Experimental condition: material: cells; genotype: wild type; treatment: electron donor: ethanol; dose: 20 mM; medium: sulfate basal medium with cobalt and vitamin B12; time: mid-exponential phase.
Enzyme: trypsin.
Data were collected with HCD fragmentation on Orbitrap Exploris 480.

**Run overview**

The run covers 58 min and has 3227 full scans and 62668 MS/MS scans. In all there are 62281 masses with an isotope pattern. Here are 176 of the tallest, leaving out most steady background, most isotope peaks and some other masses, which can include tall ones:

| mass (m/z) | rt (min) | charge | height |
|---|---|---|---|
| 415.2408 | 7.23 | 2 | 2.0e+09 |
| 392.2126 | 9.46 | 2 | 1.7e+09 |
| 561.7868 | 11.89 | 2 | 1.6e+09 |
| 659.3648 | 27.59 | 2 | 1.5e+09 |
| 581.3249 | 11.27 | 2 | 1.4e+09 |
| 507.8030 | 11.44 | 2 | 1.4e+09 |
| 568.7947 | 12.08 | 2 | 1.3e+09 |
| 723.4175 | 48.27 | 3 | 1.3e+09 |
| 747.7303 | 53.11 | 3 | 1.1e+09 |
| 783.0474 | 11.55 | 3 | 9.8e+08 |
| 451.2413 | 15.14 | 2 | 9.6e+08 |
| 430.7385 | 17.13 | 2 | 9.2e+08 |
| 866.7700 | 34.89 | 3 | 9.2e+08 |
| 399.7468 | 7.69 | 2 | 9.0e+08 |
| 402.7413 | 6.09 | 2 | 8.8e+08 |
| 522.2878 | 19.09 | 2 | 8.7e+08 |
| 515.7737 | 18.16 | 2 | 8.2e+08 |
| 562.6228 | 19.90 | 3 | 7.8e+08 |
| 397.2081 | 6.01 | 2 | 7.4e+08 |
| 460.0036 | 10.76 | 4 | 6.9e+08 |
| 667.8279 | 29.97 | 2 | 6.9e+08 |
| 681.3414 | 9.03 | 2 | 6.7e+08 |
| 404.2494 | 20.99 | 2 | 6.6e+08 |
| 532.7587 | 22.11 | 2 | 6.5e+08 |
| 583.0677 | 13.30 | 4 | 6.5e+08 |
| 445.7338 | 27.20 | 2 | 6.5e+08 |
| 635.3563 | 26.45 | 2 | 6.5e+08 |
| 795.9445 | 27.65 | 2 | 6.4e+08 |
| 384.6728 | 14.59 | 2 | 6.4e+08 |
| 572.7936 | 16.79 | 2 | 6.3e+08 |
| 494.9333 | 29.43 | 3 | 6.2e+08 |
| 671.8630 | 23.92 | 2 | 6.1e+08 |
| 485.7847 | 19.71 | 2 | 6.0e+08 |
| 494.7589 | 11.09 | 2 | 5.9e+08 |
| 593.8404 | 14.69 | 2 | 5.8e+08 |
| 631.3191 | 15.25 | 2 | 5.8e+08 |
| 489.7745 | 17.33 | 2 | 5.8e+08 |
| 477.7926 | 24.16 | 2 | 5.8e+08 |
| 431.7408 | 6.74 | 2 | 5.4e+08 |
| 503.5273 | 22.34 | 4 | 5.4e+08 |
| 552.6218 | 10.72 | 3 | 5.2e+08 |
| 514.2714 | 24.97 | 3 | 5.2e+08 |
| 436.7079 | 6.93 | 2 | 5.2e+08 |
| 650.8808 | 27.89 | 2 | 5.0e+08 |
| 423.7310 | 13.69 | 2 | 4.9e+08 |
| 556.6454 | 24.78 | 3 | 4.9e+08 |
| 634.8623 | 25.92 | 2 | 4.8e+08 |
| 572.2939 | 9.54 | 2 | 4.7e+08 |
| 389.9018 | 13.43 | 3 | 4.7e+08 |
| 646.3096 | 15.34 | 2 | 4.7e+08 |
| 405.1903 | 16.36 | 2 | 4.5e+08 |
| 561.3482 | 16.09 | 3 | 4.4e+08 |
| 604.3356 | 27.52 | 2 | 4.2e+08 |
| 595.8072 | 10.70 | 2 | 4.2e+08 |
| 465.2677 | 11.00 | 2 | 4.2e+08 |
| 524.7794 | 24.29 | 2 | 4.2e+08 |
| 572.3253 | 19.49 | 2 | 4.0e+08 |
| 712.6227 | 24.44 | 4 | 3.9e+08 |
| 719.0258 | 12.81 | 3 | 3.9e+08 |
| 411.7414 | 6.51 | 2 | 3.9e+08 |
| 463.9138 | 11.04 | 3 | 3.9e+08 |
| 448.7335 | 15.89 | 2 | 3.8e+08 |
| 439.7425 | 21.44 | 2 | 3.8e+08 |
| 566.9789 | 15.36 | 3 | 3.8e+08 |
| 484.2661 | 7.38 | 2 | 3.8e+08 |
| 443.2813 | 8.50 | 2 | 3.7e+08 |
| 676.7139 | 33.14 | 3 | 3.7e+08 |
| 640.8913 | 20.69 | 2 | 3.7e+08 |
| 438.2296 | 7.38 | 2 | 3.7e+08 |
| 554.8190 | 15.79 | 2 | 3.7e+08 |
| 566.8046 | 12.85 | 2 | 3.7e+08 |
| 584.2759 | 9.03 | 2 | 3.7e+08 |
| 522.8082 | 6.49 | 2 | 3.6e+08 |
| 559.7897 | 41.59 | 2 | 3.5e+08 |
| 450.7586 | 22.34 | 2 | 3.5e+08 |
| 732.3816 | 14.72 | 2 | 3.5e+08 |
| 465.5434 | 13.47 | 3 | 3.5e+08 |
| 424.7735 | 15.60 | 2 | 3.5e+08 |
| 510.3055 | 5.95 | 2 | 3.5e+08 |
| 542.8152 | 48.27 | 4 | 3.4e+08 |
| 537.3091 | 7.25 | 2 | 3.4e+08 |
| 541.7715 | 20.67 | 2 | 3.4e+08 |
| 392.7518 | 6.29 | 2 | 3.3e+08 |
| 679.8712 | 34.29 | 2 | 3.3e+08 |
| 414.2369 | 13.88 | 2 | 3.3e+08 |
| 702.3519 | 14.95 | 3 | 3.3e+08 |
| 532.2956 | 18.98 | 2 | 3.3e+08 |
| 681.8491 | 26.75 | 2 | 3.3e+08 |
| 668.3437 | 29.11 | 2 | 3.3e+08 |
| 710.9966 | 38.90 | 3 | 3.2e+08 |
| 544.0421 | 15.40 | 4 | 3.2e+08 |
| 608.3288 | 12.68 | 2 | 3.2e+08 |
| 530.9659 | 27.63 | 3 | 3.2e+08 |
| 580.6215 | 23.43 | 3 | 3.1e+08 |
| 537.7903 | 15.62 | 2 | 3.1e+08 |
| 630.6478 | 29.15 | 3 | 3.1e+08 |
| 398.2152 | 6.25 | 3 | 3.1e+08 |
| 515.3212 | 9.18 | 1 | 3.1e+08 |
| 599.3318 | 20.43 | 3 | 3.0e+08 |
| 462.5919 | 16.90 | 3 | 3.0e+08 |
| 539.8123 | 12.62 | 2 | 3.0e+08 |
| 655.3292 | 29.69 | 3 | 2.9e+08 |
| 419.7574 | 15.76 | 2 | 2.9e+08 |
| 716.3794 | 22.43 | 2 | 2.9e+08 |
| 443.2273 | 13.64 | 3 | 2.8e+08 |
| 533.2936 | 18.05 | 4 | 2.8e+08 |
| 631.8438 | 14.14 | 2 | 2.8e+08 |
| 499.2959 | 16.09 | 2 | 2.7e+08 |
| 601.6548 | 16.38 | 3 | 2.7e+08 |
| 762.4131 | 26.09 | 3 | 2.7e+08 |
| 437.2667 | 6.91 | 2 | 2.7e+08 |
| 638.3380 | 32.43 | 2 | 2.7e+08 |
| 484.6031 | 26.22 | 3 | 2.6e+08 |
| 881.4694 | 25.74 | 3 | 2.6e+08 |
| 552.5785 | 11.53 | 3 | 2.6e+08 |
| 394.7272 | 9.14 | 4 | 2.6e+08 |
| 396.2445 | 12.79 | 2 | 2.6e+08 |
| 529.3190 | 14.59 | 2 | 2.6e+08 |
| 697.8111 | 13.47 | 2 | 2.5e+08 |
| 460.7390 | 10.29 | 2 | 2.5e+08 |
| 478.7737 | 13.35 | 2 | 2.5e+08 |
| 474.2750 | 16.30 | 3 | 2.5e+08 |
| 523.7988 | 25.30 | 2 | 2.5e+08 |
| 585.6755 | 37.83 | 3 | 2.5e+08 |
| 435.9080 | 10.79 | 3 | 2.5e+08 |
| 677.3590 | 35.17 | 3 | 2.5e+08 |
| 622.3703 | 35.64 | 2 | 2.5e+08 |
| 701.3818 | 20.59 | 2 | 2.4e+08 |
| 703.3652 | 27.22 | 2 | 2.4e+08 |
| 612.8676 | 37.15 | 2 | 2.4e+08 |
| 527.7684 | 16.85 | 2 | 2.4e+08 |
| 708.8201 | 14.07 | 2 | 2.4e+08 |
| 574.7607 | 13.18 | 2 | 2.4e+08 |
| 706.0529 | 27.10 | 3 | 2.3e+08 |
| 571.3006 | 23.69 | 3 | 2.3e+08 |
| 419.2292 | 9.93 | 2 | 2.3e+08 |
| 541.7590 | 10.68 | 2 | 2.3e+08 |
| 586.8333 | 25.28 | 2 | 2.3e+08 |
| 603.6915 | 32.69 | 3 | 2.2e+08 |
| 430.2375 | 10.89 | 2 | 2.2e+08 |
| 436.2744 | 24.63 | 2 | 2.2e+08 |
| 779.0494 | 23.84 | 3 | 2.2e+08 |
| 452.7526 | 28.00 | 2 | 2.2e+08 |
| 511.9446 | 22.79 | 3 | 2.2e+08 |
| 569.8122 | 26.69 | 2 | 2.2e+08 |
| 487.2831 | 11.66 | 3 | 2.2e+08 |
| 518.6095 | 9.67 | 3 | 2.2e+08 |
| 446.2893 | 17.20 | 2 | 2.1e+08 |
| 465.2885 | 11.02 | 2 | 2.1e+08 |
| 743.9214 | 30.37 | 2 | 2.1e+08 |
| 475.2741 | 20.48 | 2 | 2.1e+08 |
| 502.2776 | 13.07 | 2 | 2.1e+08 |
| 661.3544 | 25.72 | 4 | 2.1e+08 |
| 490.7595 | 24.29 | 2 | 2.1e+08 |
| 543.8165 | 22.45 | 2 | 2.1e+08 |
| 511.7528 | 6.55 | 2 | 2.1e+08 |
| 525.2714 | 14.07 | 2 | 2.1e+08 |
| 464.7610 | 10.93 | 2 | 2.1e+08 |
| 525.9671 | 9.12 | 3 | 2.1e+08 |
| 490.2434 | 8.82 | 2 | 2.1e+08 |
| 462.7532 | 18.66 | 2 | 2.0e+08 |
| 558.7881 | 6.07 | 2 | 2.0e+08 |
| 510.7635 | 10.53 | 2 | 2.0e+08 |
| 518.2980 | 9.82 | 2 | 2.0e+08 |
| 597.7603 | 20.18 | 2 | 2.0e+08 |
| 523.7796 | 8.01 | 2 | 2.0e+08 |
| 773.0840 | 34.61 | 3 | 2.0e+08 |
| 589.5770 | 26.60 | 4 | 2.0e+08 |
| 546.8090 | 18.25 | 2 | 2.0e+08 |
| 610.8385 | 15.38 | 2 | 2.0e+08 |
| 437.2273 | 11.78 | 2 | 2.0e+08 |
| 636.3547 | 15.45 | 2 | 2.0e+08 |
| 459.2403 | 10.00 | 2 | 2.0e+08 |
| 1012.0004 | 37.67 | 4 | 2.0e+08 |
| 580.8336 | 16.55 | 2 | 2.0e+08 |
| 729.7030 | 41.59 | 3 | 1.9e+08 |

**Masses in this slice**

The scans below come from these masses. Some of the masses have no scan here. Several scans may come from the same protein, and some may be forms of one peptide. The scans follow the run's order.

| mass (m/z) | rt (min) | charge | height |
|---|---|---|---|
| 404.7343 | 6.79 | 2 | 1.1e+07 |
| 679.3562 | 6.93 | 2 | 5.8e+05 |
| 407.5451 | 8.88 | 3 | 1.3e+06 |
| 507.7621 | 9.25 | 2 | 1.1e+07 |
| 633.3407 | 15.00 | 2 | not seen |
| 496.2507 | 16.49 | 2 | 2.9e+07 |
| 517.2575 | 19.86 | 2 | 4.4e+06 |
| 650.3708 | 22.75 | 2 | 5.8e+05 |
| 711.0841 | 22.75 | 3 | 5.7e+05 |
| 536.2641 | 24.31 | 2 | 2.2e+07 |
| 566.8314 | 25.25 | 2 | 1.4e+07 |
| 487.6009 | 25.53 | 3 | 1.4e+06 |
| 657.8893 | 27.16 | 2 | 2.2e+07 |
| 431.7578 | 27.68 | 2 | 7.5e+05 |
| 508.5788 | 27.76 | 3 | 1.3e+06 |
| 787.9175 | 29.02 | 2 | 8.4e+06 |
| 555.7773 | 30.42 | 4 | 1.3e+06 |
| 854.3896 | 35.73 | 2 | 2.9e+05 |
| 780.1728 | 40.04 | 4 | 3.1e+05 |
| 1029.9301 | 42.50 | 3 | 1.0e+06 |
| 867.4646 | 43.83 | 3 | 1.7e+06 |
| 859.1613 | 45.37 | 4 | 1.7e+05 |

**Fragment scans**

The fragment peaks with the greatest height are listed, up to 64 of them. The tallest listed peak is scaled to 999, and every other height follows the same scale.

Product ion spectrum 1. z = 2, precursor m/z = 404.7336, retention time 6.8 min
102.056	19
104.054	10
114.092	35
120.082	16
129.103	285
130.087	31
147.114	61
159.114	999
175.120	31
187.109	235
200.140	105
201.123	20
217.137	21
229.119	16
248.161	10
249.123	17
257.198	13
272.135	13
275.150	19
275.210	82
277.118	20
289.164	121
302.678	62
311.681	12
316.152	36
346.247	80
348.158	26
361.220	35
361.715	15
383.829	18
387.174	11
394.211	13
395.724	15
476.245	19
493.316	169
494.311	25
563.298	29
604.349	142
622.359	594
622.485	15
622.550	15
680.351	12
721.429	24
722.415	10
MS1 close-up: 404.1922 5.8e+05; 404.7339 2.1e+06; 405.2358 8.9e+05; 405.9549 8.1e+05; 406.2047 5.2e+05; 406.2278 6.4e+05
Best candidate: SVEFAKK, 99%
From: Aspartokinase (C3Y92_08160, A0A4P6HKY7, Solidesulfovibrio carbinolicus)
Peaks accounted for:
159.11 → a2
622.36 → y5
129.10 → y1-H2O
187.11 → b2
493.32 → y4
604.35 → y5-H2O
200.14 → internal-AK
275.21 → y2
346.25 → y3
302.68 → y5-H2O^2
147.11 → y1
316.15 → b3
361.22 → y6^2
130.09 → y1-NH3
348.16 → internal-EFA
721.43 → y6
277.12 → internal-EF
201.12 → internal-VE-CO
102.06 → Imm-E
249.12 → internal-EF-CO
120.08 → Imm-F
229.12 → internal-VE
257.20 → y2-H2O
311.68 → y5^2

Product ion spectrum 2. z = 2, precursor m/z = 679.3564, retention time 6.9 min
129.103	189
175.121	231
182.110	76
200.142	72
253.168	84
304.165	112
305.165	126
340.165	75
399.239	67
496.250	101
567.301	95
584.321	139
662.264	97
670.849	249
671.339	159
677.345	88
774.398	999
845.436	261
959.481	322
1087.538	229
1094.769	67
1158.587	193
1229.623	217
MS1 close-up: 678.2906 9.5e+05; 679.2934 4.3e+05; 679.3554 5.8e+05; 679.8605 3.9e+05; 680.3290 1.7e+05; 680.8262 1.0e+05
Best candidate: KAAQNAPTAAQMR, 99%
From: 5-oxopent-3-ene-1,2,5-tricarboxylate decarboxylase (C3Y92_01550, A0A4P6HGW9, Solidesulfovibrio carbinolicus)
Peaks accounted for:
774.40 → y7
959.48 → y9
845.44 → y8
670.85 → prec-NH3^2
175.12 → y1
1087.54 → y10
1229.62 → y12
1158.59 → y11
584.32 → b6
496.25 → b5-NH3
567.30 → b6-NH3
677.35 → y6
253.17 → b3-H2O
200.14 → b2
399.24 → b4

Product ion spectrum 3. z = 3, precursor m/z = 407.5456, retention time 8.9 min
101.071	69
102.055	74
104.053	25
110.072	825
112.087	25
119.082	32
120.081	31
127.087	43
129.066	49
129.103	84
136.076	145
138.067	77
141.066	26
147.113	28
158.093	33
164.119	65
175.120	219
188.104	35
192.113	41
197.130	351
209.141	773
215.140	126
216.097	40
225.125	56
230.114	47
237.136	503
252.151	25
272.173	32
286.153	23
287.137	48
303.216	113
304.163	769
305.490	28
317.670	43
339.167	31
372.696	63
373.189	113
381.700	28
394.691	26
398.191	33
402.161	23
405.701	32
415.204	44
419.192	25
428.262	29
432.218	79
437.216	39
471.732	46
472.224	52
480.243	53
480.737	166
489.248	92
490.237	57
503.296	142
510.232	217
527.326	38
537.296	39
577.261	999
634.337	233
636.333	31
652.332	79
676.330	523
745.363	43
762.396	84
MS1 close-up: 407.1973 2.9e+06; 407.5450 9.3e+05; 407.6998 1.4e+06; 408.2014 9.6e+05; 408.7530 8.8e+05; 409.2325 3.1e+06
Best candidate: ELNTQMAEKR as its M+1 isotope, 99%
From: ATP-dependent Clp protease ATP-binding subunit ClpA (clpA, A0A4P6HKV8, Solidesulfovibrio carbinolicus)
Peaks accounted for:
634.34 → y5
175.12 → y1
480.74 → y8-NH3^2
503.30 → y4
215.14 → a2
373.19 → y6-NH3^2
303.22 → y2
489.25 → y8^2
762.40 → y6
102.06 → a1
101.07 → Imm-Q
372.70 → y6-H2O^2
225.13 → b2-H2O
480.24 → y8-H2O^2
317.67 → y5^2
745.36 → y6-NH3
158.09 → y1-NH3
339.17 → b3-H2O
381.70 → y6^2
104.05 → Imm-M
112.09 → Imm-R-NH3
252.15 → y4^2

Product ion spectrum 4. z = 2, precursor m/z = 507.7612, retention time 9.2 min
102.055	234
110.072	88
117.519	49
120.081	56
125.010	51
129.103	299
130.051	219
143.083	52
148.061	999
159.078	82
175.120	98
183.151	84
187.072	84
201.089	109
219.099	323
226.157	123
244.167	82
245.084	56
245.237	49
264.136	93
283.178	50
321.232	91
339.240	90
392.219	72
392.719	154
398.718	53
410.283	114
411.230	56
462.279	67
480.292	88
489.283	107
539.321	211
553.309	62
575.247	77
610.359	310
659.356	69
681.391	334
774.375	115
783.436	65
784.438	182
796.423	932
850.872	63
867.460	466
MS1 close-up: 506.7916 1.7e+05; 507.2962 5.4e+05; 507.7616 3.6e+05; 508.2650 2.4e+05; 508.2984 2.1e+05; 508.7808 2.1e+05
Best candidate: KPIAEAADAE, 99%
From: ATP-dependent Clp protease ATP-binding subunit ClpA (clpA, A0A4P6HKV8, Solidesulfovibrio carbinolicus)
Peaks accounted for:
148.06 → y1
796.42 → b8
867.46 → b9
681.39 → b7
219.10 → y2
610.36 → b6
102.06 → Imm-E
130.05 → y1-H2O
539.32 → b5
226.16 → b2
410.28 → b4
201.09 → y2-H2O
321.23 → b3-H2O
339.24 → b3
187.07 → internal-AD
159.08 → internal-AD-CO
398.72 → b8^2
143.08 → internal-AA

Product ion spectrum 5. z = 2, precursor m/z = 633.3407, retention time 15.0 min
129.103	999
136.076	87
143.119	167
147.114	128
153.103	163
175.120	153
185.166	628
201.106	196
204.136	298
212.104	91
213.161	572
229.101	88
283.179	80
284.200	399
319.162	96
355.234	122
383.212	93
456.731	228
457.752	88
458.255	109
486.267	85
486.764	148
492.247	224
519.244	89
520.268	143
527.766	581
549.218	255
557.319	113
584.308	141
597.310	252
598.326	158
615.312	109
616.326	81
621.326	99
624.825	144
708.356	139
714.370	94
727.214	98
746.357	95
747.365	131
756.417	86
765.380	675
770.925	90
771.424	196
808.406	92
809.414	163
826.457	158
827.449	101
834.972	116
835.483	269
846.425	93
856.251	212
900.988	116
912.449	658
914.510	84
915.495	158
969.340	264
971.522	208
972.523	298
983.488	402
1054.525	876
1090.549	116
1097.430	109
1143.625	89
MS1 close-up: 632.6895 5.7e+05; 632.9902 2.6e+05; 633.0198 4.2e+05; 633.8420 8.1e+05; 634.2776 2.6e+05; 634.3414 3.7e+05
Best candidate: no peptide assigned

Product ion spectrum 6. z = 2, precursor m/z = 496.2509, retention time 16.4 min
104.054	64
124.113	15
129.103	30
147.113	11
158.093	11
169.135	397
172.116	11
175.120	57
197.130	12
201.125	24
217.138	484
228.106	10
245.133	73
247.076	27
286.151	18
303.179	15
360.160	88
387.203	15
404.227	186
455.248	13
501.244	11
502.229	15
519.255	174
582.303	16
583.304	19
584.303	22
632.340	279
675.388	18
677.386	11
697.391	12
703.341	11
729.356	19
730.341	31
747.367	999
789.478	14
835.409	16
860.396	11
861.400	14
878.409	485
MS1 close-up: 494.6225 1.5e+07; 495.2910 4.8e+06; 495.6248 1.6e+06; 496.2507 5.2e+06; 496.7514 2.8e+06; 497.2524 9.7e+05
Best candidate: IMDIDTQR, 99%
From: Aspartokinase (C3Y92_08160, A0A4P6HKY7, Solidesulfovibrio carbinolicus)
Peaks accounted for:
747.37 → y6
878.41 → y7
217.14 → a2
632.34 → y5
404.23 → y3
519.26 → y4
360.16 → b3
245.13 → b2
104.05 → Imm-M
175.12 → y1
730.34 → y6-NH3
247.08 → internal-MD
729.36 → y6-H2O
286.15 → y2-NH3
303.18 → y2
387.20 → y3-NH3
502.23 → y4-NH3
860.40 → y7-H2O
501.24 → y4-H2O
158.09 → y1-NH3

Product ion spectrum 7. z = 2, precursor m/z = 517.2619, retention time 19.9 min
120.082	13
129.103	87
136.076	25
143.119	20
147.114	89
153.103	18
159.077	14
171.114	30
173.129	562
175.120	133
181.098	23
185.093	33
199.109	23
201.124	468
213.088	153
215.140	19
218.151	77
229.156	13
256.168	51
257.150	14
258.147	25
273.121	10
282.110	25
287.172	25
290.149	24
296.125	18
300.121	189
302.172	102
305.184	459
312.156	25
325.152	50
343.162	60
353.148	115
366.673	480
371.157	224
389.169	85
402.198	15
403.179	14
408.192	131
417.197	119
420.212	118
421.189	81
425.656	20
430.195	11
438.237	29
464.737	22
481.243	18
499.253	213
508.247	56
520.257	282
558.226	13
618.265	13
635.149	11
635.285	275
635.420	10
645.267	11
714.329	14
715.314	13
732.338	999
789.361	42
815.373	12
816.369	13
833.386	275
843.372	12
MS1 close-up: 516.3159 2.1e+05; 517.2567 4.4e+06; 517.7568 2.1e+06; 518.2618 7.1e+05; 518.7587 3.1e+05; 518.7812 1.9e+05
Best candidate: SLTPDVMDR, 90%
From: ATP-dependent Clp protease ATP-binding subunit ClpA (clpA, A0A4P6HKV8, Solidesulfovibrio carbinolicus)
Peaks accounted for:
732.34 → y6
173.13 → a2
366.67 → y6^2
201.12 → b2
520.26 → y4
635.29 → y5
833.39 → y7
213.09 → internal-PD
175.12 → y1
408.19 → y7-H2O^2
417.20 → y7^2
302.17 → b3
421.19 → y3
508.25 → prec-H2O^2
185.09 → internal-PD-CO
171.11 → internal-TP-CO
312.16 → internal-PDV
290.15 → y2
181.10 → internal-TP-H2O
199.11 → internal-TP
464.74 → y8-H2O^2
215.14 → internal-LT
714.33 → y6-H2O
403.18 → y3-H2O
558.23 → internal-PDVMD
715.31 → y6-NH3
815.37 → y7-H2O
273.12 → y2-NH3

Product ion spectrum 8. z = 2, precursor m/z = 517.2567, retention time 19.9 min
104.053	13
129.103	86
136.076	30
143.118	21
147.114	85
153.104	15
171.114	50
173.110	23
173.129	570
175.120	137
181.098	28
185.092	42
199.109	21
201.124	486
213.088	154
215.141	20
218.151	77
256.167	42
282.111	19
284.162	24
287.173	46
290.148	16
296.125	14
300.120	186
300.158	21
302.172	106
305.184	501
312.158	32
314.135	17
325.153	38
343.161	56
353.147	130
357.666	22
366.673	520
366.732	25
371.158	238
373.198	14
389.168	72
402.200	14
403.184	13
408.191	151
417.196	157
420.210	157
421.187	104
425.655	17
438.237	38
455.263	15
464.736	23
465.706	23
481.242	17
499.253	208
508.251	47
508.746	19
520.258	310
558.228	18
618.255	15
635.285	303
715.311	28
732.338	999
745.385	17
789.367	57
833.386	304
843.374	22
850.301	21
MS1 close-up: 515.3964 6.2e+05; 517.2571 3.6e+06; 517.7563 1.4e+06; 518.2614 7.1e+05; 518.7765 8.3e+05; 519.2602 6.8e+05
The same precursor as scan 7 and at about the same time. Recurring here: scan 7's y2, y3, y4, y5, y6, y6^2, y7 and y7^2.
Best candidate: SLTPDVMDR, 99%
From: ATP-dependent Clp protease ATP-binding subunit ClpA (clpA, A0A4P6HKV8, Solidesulfovibrio carbinolicus)
Peaks accounted for:
732.34 → y6
173.13 → a2
366.67 → y6^2
201.12 → b2
520.26 → y4
833.39 → y7
635.29 → y5
417.20 → y7^2
213.09 → internal-PD
408.19 → y7-H2O^2
175.12 → y1
302.17 → b3
421.19 → y3
171.11 → internal-TP-CO
508.25 → prec-H2O^2
185.09 → internal-PD-CO
312.16 → internal-PDV
181.10 → internal-TP-H2O
715.31 → y6-NH3
284.16 → b3-H2O
464.74 → y8-H2O^2
357.67 → y6-H2O^2
199.11 → internal-TP
215.14 → internal-LT
508.75 → prec-NH3^2
558.23 → internal-PDVMD
314.14 → internal-TPD
290.15 → y2
618.26 → y5-NH3
296.13 → internal-TPD-H2O
104.05 → Imm-M

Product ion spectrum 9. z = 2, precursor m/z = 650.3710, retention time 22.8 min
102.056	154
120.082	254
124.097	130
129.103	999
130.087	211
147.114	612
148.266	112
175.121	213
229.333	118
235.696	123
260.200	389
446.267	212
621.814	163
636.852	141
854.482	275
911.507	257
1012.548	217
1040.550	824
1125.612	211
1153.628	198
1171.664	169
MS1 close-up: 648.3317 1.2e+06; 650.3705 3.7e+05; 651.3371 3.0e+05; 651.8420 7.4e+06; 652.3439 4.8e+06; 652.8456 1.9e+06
Best candidate: VRLENLEGELK, 85%
From: ATP-dependent Clp protease ATP-binding subunit ClpA (clpA, A0A4P6HKV8, Solidesulfovibrio carbinolicus)
Peaks accounted for:
129.10 → y1-H2O
1040.55 → b9
147.11 → y1
260.20 → y2
854.48 → b7
911.51 → b8
1012.55 → a9
446.27 → y4
130.09 → y1-NH3
1153.63 → b10
102.06 → Imm-E

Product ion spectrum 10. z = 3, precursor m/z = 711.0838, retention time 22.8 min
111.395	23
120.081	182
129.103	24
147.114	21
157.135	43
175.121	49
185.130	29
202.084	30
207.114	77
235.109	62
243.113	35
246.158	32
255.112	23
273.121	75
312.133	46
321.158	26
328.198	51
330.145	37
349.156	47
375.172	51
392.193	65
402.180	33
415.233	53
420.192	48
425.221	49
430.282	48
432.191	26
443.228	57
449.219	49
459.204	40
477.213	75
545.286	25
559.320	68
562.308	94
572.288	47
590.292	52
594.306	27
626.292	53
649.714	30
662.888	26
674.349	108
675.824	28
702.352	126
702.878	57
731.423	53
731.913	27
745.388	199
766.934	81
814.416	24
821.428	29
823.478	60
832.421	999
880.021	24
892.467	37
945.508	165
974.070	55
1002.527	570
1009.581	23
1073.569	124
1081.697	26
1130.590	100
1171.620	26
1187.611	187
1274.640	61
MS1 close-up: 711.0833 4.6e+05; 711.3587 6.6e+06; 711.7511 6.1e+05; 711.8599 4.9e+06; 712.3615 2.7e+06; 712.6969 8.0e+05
Best candidate: LASTLIAHNEPLLRPAVSTK, 90%
From: 5-oxopent-3-ene-1,2,5-tricarboxylate decarboxylase (C3Y92_01550, A0A4P6HGW9, Solidesulfovibrio carbinolicus)
Peaks accounted for:
1130.59 → b11-NH3
766.93 → y14^2
823.48 → y15^2
974.07 → y18^2
731.42 → y13^2
157.14 → a2
649.71 → y18^3
185.13 → b2
662.89 → y12^2
880.02 → y16^2
129.10 → y1-H2O
1009.58 → y19^2
147.11 → y1

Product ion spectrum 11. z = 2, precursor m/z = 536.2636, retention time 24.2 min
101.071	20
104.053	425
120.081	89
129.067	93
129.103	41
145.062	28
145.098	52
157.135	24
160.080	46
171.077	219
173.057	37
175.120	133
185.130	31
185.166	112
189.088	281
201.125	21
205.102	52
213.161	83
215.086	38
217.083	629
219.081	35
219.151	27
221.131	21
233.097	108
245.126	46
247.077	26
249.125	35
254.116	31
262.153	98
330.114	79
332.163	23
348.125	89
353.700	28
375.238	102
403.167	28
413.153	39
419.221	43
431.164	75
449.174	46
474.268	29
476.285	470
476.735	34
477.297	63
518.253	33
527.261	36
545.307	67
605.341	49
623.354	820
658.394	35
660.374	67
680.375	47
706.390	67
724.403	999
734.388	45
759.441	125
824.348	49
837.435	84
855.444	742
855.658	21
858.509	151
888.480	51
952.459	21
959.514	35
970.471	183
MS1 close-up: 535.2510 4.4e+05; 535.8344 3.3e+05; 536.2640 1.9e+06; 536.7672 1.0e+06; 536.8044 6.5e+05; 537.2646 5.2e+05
Best candidate: TDMTFTISR, 99%
From: Aspartokinase (C3Y92_08160, A0A4P6HKY7, Solidesulfovibrio carbinolicus)
Peaks accounted for:
724.40 → y6
623.35 → y5
855.44 → y7
217.08 → b2
476.29 → y4
104.05 → Imm-M
189.09 → a2
970.47 → y8
175.12 → y1
233.10 → internal-MT
375.24 → y3
262.15 → y2
348.13 → b3
120.08 → Imm-F
837.44 → y7-H2O
330.11 → b3-H2O
431.16 → b4-H2O
706.39 → y6-H2O
205.10 → internal-MT-CO
605.34 → y5-H2O
245.13 → y2-NH3
449.17 → b4
419.22 → y7-H2O^2
215.09 → internal-MT-H2O
527.26 → prec-H2O^2
249.13 → internal-TF
219.08 → internal-DM-CO
476.74 → y8-H2O^2
353.70 → y6-H2O^2
247.08 → internal-DM
201.13 → internal-IS
221.13 → internal-TF-CO
952.46 → y8-H2O

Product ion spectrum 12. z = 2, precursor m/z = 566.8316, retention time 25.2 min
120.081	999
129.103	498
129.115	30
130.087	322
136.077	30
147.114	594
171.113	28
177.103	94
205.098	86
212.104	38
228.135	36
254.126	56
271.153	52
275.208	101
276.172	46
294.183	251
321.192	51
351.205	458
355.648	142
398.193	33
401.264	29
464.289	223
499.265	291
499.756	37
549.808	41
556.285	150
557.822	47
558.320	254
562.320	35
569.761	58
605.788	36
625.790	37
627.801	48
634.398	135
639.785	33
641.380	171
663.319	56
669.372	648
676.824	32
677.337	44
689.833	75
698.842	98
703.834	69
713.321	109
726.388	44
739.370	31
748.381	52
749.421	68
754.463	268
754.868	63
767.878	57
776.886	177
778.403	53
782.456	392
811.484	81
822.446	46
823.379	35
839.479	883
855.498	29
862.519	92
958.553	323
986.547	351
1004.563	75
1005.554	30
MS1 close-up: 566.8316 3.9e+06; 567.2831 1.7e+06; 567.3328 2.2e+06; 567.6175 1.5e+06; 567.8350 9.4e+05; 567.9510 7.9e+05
Best candidate: NRLDGIIGFK, 99%
From: ATP-dependent Clp protease ATP-binding subunit ClpA (clpA, A0A4P6HKV8, Solidesulfovibrio carbinolicus)
Peaks accounted for:
120.08 → Imm-F
839.48 → b8
669.37 → b6
147.11 → y1
129.10 → y1-H2O
351.21 → y3
782.46 → b7
986.55 → b9
958.55 → a9
130.09 → y1-NH3
499.27 → b4
754.46 → a7
558.32 → prec-NH3^2
294.18 → y2
464.29 → y4
641.38 → a6
556.29 → b5
634.40 → y6
177.10 → internal-GF-CO
205.10 → internal-GF
811.48 → a8
749.42 → y7
254.13 → b2-NH3
271.15 → b2
557.82 → prec-H2O^2
276.17 → y2-H2O
822.45 → b8-NH3
129.12 → Imm-R
171.11 → internal-GI

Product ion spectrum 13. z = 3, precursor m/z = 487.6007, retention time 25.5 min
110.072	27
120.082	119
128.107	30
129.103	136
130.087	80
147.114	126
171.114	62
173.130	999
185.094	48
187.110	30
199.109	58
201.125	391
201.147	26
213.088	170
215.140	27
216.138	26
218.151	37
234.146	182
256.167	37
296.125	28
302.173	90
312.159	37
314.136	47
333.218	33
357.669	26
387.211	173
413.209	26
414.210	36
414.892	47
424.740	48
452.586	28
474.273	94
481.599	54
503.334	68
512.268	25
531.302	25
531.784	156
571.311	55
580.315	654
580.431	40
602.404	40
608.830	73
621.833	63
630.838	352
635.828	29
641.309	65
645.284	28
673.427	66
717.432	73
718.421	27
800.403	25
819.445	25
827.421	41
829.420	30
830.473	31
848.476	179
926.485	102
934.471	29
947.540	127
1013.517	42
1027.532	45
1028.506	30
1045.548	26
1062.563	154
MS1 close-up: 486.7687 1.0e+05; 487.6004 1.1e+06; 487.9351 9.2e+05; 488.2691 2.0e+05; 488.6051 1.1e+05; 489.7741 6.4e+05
Compared with scan 7, this peptide measures about 427.27 Da heavier. Shared peaks include that scan's b2 and b3. Shifted by that mass: that scan's y1 to 602.40 (y5 here), y2 to 717.43 (y6 here), y3 to 848.48 (y7 here), y4 to 947.54 (y8 here), y5 to 1062.56 (y9 here).
Best candidate: SLTPDVMDRIVSK, 99%
From: ATP-dependent Clp protease ATP-binding subunit ClpA (clpA, A0A4P6HKV8, Solidesulfovibrio carbinolicus)
Peaks accounted for:
173.13 → a2
580.32 → y10^2
201.13 → b2
630.84 → y11^2
234.15 → y2
848.48 → y7
387.21 → y10^3
213.09 → internal-PD
531.78 → y9^2
1062.56 → y9
129.10 → y1-H2O
947.54 → y8
147.11 → y1
474.27 → y8^2
302.17 → b3
130.09 → y1-NH3
717.43 → y6
621.83 → y11-H2O^2
171.11 → internal-TP-CO
199.11 → internal-TP
571.31 → y10-H2O^2
481.60 → prec-H2O^3
424.74 → y7^2
185.09 → internal-PD-CO
314.14 → internal-TPD
602.40 → y5
312.16 → internal-PDV
333.22 → y3
187.11 → internal-VS
296.13 → internal-TPD-H2O
215.14 → y4-NH3^2
413.21 → internal-TPDV
1045.55 → y9-NH3
216.14 → y2-H2O

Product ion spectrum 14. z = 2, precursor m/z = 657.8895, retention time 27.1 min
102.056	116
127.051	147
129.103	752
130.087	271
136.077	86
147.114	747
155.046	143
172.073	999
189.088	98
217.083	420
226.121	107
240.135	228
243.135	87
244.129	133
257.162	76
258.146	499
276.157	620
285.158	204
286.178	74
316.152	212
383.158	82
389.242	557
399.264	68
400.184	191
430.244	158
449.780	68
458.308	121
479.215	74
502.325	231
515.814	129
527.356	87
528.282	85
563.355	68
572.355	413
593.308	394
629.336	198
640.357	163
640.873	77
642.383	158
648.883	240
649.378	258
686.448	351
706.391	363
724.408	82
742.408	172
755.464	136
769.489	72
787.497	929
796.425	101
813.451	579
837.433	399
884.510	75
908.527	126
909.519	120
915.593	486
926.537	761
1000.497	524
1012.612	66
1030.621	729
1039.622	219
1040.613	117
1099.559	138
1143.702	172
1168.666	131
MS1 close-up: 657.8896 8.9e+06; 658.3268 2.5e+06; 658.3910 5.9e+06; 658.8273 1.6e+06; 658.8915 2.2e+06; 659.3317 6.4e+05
Best candidate: GNLDKTLAILEK, 99%
From: Aspartokinase (C3Y92_08160, A0A4P6HKY7, Solidesulfovibrio carbinolicus)
Peaks accounted for:
172.07 → b2
787.50 → y7
926.54 → b9
129.10 → y1-H2O
147.11 → y1
1030.62 → y9
276.16 → y2
813.45 → b8
389.24 → y3
258.15 → y2-H2O
915.59 → y8
572.36 → y10^2
686.45 → y6
130.09 → y1-NH3
649.38 → prec-NH3^2
648.88 → prec-H2O^2
502.33 → y4
1039.62 → b10
285.16 → b3
400.18 → b4
1143.70 → y10
742.41 → b7
155.05 → b2-NH3
244.13 → internal-DK
1168.67 → b11
515.81 → y9^2
908.53 → b9-H2O
102.06 → Imm-E
796.43 → b8-NH3
243.14 → internal-LE
528.28 → b5
383.16 → b4-NH3
724.41 → b7-H2O
257.16 → a3
286.18 → internal-TLA
769.49 → y7-H2O
399.26 → internal-TLAI
563.36 → y10-H2O^2
1012.61 → y9-H2O
Likely interfering peptide: SEVYMLYSPAR/2 at m/z 658.32, with b2 217.08, b3 316.15, y4 430.24, b4 479.22, y5 593.31, y6 706.39, y7 837.43, y8 1000.50, y9 1099.56

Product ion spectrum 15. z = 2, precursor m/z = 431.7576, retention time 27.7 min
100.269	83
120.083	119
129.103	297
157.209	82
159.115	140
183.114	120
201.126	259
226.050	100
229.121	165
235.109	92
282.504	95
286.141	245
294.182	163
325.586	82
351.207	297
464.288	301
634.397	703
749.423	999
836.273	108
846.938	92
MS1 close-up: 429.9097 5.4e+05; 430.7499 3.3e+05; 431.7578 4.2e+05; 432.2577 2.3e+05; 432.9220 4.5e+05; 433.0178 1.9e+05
Against scan 12, this peptide measures about 270.15 Da lighter. The peaks in common include that scan's y2, y3, y4, y6 and y7. Shifted by that mass: that scan's b4 to 229.12 (b2 here), b5 to 286.14 (b3 here).
Best candidate: LDGIIGFK, 99%
From: ATP-dependent Clp protease ATP-binding subunit ClpA (clpA, A0A4P6HKV8, Solidesulfovibrio carbinolicus)
Peaks accounted for:
749.42 → y7
634.40 → y6
464.29 → y4
129.10 → y1-H2O
351.21 → y3
201.13 → a2
286.14 → b3
229.12 → b2
294.18 → y2
120.08 → Imm-F

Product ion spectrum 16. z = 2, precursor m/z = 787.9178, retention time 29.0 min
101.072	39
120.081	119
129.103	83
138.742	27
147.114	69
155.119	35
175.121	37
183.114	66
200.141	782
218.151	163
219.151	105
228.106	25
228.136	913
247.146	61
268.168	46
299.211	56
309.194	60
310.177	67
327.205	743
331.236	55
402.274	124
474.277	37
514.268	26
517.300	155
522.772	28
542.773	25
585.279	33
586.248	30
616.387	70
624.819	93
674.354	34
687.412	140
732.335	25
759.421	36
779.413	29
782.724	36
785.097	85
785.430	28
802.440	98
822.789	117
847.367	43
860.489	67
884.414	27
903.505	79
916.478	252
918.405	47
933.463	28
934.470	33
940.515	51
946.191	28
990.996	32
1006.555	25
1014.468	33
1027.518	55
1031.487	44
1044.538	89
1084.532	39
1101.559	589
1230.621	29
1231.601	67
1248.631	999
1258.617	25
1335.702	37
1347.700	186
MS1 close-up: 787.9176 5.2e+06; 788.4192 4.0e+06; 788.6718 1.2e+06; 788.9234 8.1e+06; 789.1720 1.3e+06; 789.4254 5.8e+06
Best candidate: NLVFGQNDAVDAIAK, 99%
From: ATP-dependent Clp protease ATP-binding subunit ClpA (clpA, A0A4P6HKV8, Solidesulfovibrio carbinolicus)
Peaks accounted for:
1248.63 → y12
228.14 → b2
200.14 → a2
327.21 → b3
1101.56 → y11
916.48 → y9
1347.70 → y13
218.15 → y2
517.30 → y5
687.41 → y7
402.27 → y4
120.08 → Imm-F
219.15 → internal-VF-CO
802.44 → y8
624.82 → y12^2
1044.54 → y10
129.10 → y1-H2O
147.11 → y1
1231.60 → y12-NH3
310.18 → b3-NH3
247.15 → internal-VF
309.19 → b3-H2O
299.21 → a3
1027.52 → y10-NH3
331.24 → y3
1084.53 → y11-NH3
101.07 → Imm-Q
474.28 → b4
674.35 → y13^2
1230.62 → y12-H2O
522.77 → y10^2
514.27 → b5-NH3
542.77 → y11-NH3^2

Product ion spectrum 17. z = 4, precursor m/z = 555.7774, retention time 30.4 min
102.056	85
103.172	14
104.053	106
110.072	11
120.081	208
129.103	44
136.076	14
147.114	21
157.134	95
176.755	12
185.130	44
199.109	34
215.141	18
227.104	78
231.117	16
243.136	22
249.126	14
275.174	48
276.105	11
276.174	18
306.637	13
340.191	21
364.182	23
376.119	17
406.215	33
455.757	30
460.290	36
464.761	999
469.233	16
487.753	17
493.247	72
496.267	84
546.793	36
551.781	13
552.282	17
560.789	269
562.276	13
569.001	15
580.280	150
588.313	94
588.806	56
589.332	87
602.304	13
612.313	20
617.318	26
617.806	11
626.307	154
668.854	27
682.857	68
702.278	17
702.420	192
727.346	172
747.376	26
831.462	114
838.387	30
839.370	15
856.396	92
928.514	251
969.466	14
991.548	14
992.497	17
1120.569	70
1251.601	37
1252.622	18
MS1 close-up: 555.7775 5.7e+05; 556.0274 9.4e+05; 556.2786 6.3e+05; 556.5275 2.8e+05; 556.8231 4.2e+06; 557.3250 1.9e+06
Best candidate: KLDRISYDEMLEFSSMGAK, 99%
From: Aspartokinase (C3Y92_08160, A0A4P6HKY7, Solidesulfovibrio carbinolicus)
Peaks accounted for:
560.79 → b9^2
120.08 → Imm-F
727.35 → y7
626.31 → b10^2
580.28 → y6
104.05 → Imm-M
856.40 → y8
102.06 → Imm-E
496.27 → b8^2
493.25 → y5
1120.57 → b9
682.86 → b11^2
275.17 → y3
129.10 → y1-H2O
1251.60 → b10
406.22 → y4
838.39 → y8-H2O
747.38 → b12^2
364.18 → y7^2
243.14 → internal-LE
147.11 → y1
340.19 → b3-NH3
215.14 → internal-LE-CO
487.75 → b8-NH3^2
376.12 → internal-DEM
552.28 → b9-NH3^2
839.37 → y8-NH3
136.08 → Imm-Y
969.47 → y9
551.78 → b9-H2O^2
562.28 → y6-H2O
617.81 → b10-NH3^2
276.11 → internal-SMG

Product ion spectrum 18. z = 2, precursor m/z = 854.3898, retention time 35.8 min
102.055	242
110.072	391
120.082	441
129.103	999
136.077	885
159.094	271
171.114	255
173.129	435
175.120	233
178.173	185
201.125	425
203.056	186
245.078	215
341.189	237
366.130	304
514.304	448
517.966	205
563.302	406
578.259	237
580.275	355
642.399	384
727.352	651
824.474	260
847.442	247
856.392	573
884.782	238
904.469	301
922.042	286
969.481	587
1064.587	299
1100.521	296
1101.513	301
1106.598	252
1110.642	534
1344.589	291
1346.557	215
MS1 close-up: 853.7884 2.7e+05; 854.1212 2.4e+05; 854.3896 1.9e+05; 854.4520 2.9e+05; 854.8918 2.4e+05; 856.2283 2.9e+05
Against scan 17, this peptide measures about 512.32 Da lighter. Recurring here: that scan's y6, y7, y8 and y9.
Best candidate: ISYDEMLEFSSMGAK, 99%
From: Aspartokinase (C3Y92_08160, A0A4P6HKY7, Solidesulfovibrio carbinolicus)
Peaks accounted for:
129.10 → y1-H2O
136.08 → Imm-Y
727.35 → y7
969.48 → y9
856.39 → y8
120.08 → Imm-F
173.13 → a2
201.13 → b2
580.28 → y6
366.13 → internal-SYD
1100.52 → y10
1344.59 → y12
102.06 → Imm-E

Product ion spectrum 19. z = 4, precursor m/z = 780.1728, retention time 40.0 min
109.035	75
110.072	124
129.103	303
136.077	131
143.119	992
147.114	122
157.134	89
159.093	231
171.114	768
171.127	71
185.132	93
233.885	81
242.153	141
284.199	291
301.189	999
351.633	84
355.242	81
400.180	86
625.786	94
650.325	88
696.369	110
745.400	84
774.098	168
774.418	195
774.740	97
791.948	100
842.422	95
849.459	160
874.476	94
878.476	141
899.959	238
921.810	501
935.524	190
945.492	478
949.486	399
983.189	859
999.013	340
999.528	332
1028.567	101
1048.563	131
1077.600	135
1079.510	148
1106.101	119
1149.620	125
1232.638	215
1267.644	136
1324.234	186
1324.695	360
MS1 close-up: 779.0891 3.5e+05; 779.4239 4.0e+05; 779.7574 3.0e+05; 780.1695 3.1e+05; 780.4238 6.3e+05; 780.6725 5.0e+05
Best candidate: AVLAGAAEHSGVADIWIEHLKTTFDALPGK, 90%
From: Sirohydrochlorin cobaltochelatase (C3Y92_13805, A0A4P6I302, Solidesulfovibrio carbinolicus)
Peaks accounted for:
301.19 → y3
143.12 → a2
983.19 → y28^3
171.11 → b2
921.81 → y26^3
945.49 → y27^3
129.10 → y1-H2O
284.20 → b3
159.09 → Imm-W
878.48 → y15^2
242.15 → internal-LAG
1077.60 → y10
1149.62 → y21^2
110.07 → Imm-H
147.11 → y1
1106.10 → y20^2

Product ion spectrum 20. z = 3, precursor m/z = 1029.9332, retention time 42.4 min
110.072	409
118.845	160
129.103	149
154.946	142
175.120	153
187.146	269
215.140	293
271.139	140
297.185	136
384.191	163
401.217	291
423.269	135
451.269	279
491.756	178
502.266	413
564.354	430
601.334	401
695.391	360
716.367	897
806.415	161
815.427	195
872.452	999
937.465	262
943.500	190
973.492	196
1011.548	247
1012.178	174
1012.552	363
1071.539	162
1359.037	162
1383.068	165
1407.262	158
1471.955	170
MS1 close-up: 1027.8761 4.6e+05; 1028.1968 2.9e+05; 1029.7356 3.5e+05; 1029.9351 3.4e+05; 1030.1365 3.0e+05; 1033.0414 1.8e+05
Best candidate: unknown

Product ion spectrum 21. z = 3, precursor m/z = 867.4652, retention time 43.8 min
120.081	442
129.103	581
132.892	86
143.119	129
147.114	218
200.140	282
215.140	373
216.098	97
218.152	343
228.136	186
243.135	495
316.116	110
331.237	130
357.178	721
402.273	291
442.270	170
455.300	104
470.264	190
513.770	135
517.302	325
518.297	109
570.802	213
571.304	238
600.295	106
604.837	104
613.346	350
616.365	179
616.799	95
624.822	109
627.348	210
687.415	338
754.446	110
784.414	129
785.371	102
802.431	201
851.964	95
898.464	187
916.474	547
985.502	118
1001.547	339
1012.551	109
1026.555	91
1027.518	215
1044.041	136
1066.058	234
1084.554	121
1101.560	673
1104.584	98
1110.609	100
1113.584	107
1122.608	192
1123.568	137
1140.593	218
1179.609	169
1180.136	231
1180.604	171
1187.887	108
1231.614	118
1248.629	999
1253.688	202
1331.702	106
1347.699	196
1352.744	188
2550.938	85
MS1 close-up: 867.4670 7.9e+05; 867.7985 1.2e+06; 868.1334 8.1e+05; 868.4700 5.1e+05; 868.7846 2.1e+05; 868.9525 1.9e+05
Relative to scan 16, the neutral mass is about 1025.55 Da heavier. The peaks in common include that scan's y5, y7, y8, y9, y11, y12, y12^2 and y13. Shifted by that mass: scan 16's b2 to 1253.69 (b11 here), b3 to 1352.74 (b12 here).
Best candidate: LENLEGELKNLVFGQNDAVDAIAK, 99%
From: ATP-dependent Clp protease ATP-binding subunit ClpA (clpA, A0A4P6HKV8, Solidesulfovibrio carbinolicus)
Peaks accounted for:
1248.63 → y12
357.18 → b3
1101.56 → y11
129.10 → y1-H2O
916.47 → y9
243.14 → b2
120.08 → Imm-F
215.14 → a2
218.15 → y2
1001.55 → y19^2
687.42 → y7
517.30 → y5
402.27 → y4
200.14 → y2-H2O
571.30 → b10^2 M+1
1066.06 → y20^2
147.11 → y1
1140.59 → b10
1027.52 → y10-NH3
570.80 → b10^2
627.35 → b11^2
1253.69 → b11
802.43 → y8
1347.70 → y13
1122.61 → y21^2
470.26 → b4
1352.74 → b12
898.46 → b8
228.14 → internal-NL
616.37 → y6
442.27 → a4
1179.61 → y22^2
1123.57 → b10-NH3
513.77 → b9^2
331.24 → y3
784.41 → y8-H2O
1084.55 → y11-NH3
1231.61 → y12-NH3
316.12 → internal-EGE
624.82 → y12^2
1113.58 → y21-H2O^2
455.30 → internal-KNLV
785.37 → b7
851.96 → y16^2
1026.56 → b9

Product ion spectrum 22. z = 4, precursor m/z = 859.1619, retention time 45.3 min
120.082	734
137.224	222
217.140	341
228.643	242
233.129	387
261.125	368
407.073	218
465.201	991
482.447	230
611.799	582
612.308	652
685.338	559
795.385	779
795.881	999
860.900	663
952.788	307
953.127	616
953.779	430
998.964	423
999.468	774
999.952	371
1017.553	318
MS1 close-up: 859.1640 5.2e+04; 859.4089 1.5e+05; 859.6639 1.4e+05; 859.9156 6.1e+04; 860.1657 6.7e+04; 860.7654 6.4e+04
Best candidate: no confident match

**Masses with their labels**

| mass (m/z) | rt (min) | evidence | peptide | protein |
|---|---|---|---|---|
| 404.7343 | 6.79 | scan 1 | SVEFAKK | Aspartokinase (A0A4P6HKY7) |
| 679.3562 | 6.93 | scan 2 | KAAQNAPTAAQMR | 5-oxopent-3-ene-1,2,5-tricarboxylate decarboxylase (A0A4P6HGW9) |
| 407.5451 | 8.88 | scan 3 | ELNTQMAEKR as its M+1 isotope | clpA |
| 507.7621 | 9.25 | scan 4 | KPIAEAADAE | clpA |
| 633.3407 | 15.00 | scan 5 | unlabelled | - |
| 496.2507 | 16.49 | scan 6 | IMDIDTQR | Aspartokinase (A0A4P6HKY7) |
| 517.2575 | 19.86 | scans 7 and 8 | SLTPDVMDR | clpA |
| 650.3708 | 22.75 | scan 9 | VRLENLEGELK | clpA |
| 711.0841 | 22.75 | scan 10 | LASTLIAHNEPLLRPAVSTK | 5-oxopent-3-ene-1,2,5-tricarboxylate decarboxylase (A0A4P6HGW9) |
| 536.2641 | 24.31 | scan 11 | TDMTFTISR | Aspartokinase (A0A4P6HKY7) |
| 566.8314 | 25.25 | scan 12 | NRLDGIIGFK | clpA |
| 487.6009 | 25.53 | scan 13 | SLTPDVMDRIVSK | clpA |
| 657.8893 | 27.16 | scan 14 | GNLDKTLAILEK | Aspartokinase (A0A4P6HKY7) |
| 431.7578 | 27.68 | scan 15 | LDGIIGFK | clpA |
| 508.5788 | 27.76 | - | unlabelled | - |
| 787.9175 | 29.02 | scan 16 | NLVFGQNDAVDAIAK | clpA |
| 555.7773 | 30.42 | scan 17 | KLDRISYDEMLEFSSMGAK | Aspartokinase (A0A4P6HKY7) |
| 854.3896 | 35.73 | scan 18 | ISYDEMLEFSSMGAK | Aspartokinase (A0A4P6HKY7) |
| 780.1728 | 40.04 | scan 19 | AVLAGAAEHSGVADIWIEHLKTTFDALPGK | Sirohydrochlorin cobaltochelatase (A0A4P6I302) |
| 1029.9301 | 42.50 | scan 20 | unlabelled | - |
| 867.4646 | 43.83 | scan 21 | LENLEGELKNLVFGQNDAVDAIAK | clpA |
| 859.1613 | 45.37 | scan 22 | unlabelled | - |

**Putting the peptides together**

- Scans 1, 6, 11, 14, 17 and 18: 6 peptides of Aspartokinase (C3Y92_08160, A0A4P6HKY7, Solidesulfovibrio carbinolicus). These scans cover residues 113-120, 191-209, 215-221 and 303-323 of its 410 residues.
- Scans 2 and 10: 2 peptides of 5-oxopent-3-ene-1,2,5-tricarboxylate decarboxylase (C3Y92_01550, A0A4P6HGW9, Solidesulfovibrio carbinolicus). These scans cover residues 52-64 and 109-128 of its 291 residues.
- Scans 3, 4, 7, 8, 9, 12, 13, 15, 16 and 21: 9 peptides of ATP-dependent Clp protease ATP-binding subunit ClpA (clpA, A0A4P6HKV8, Solidesulfovibrio carbinolicus). These scans cover residues 442-467, 640-662, 666-675 and 753-762 of its 762 residues.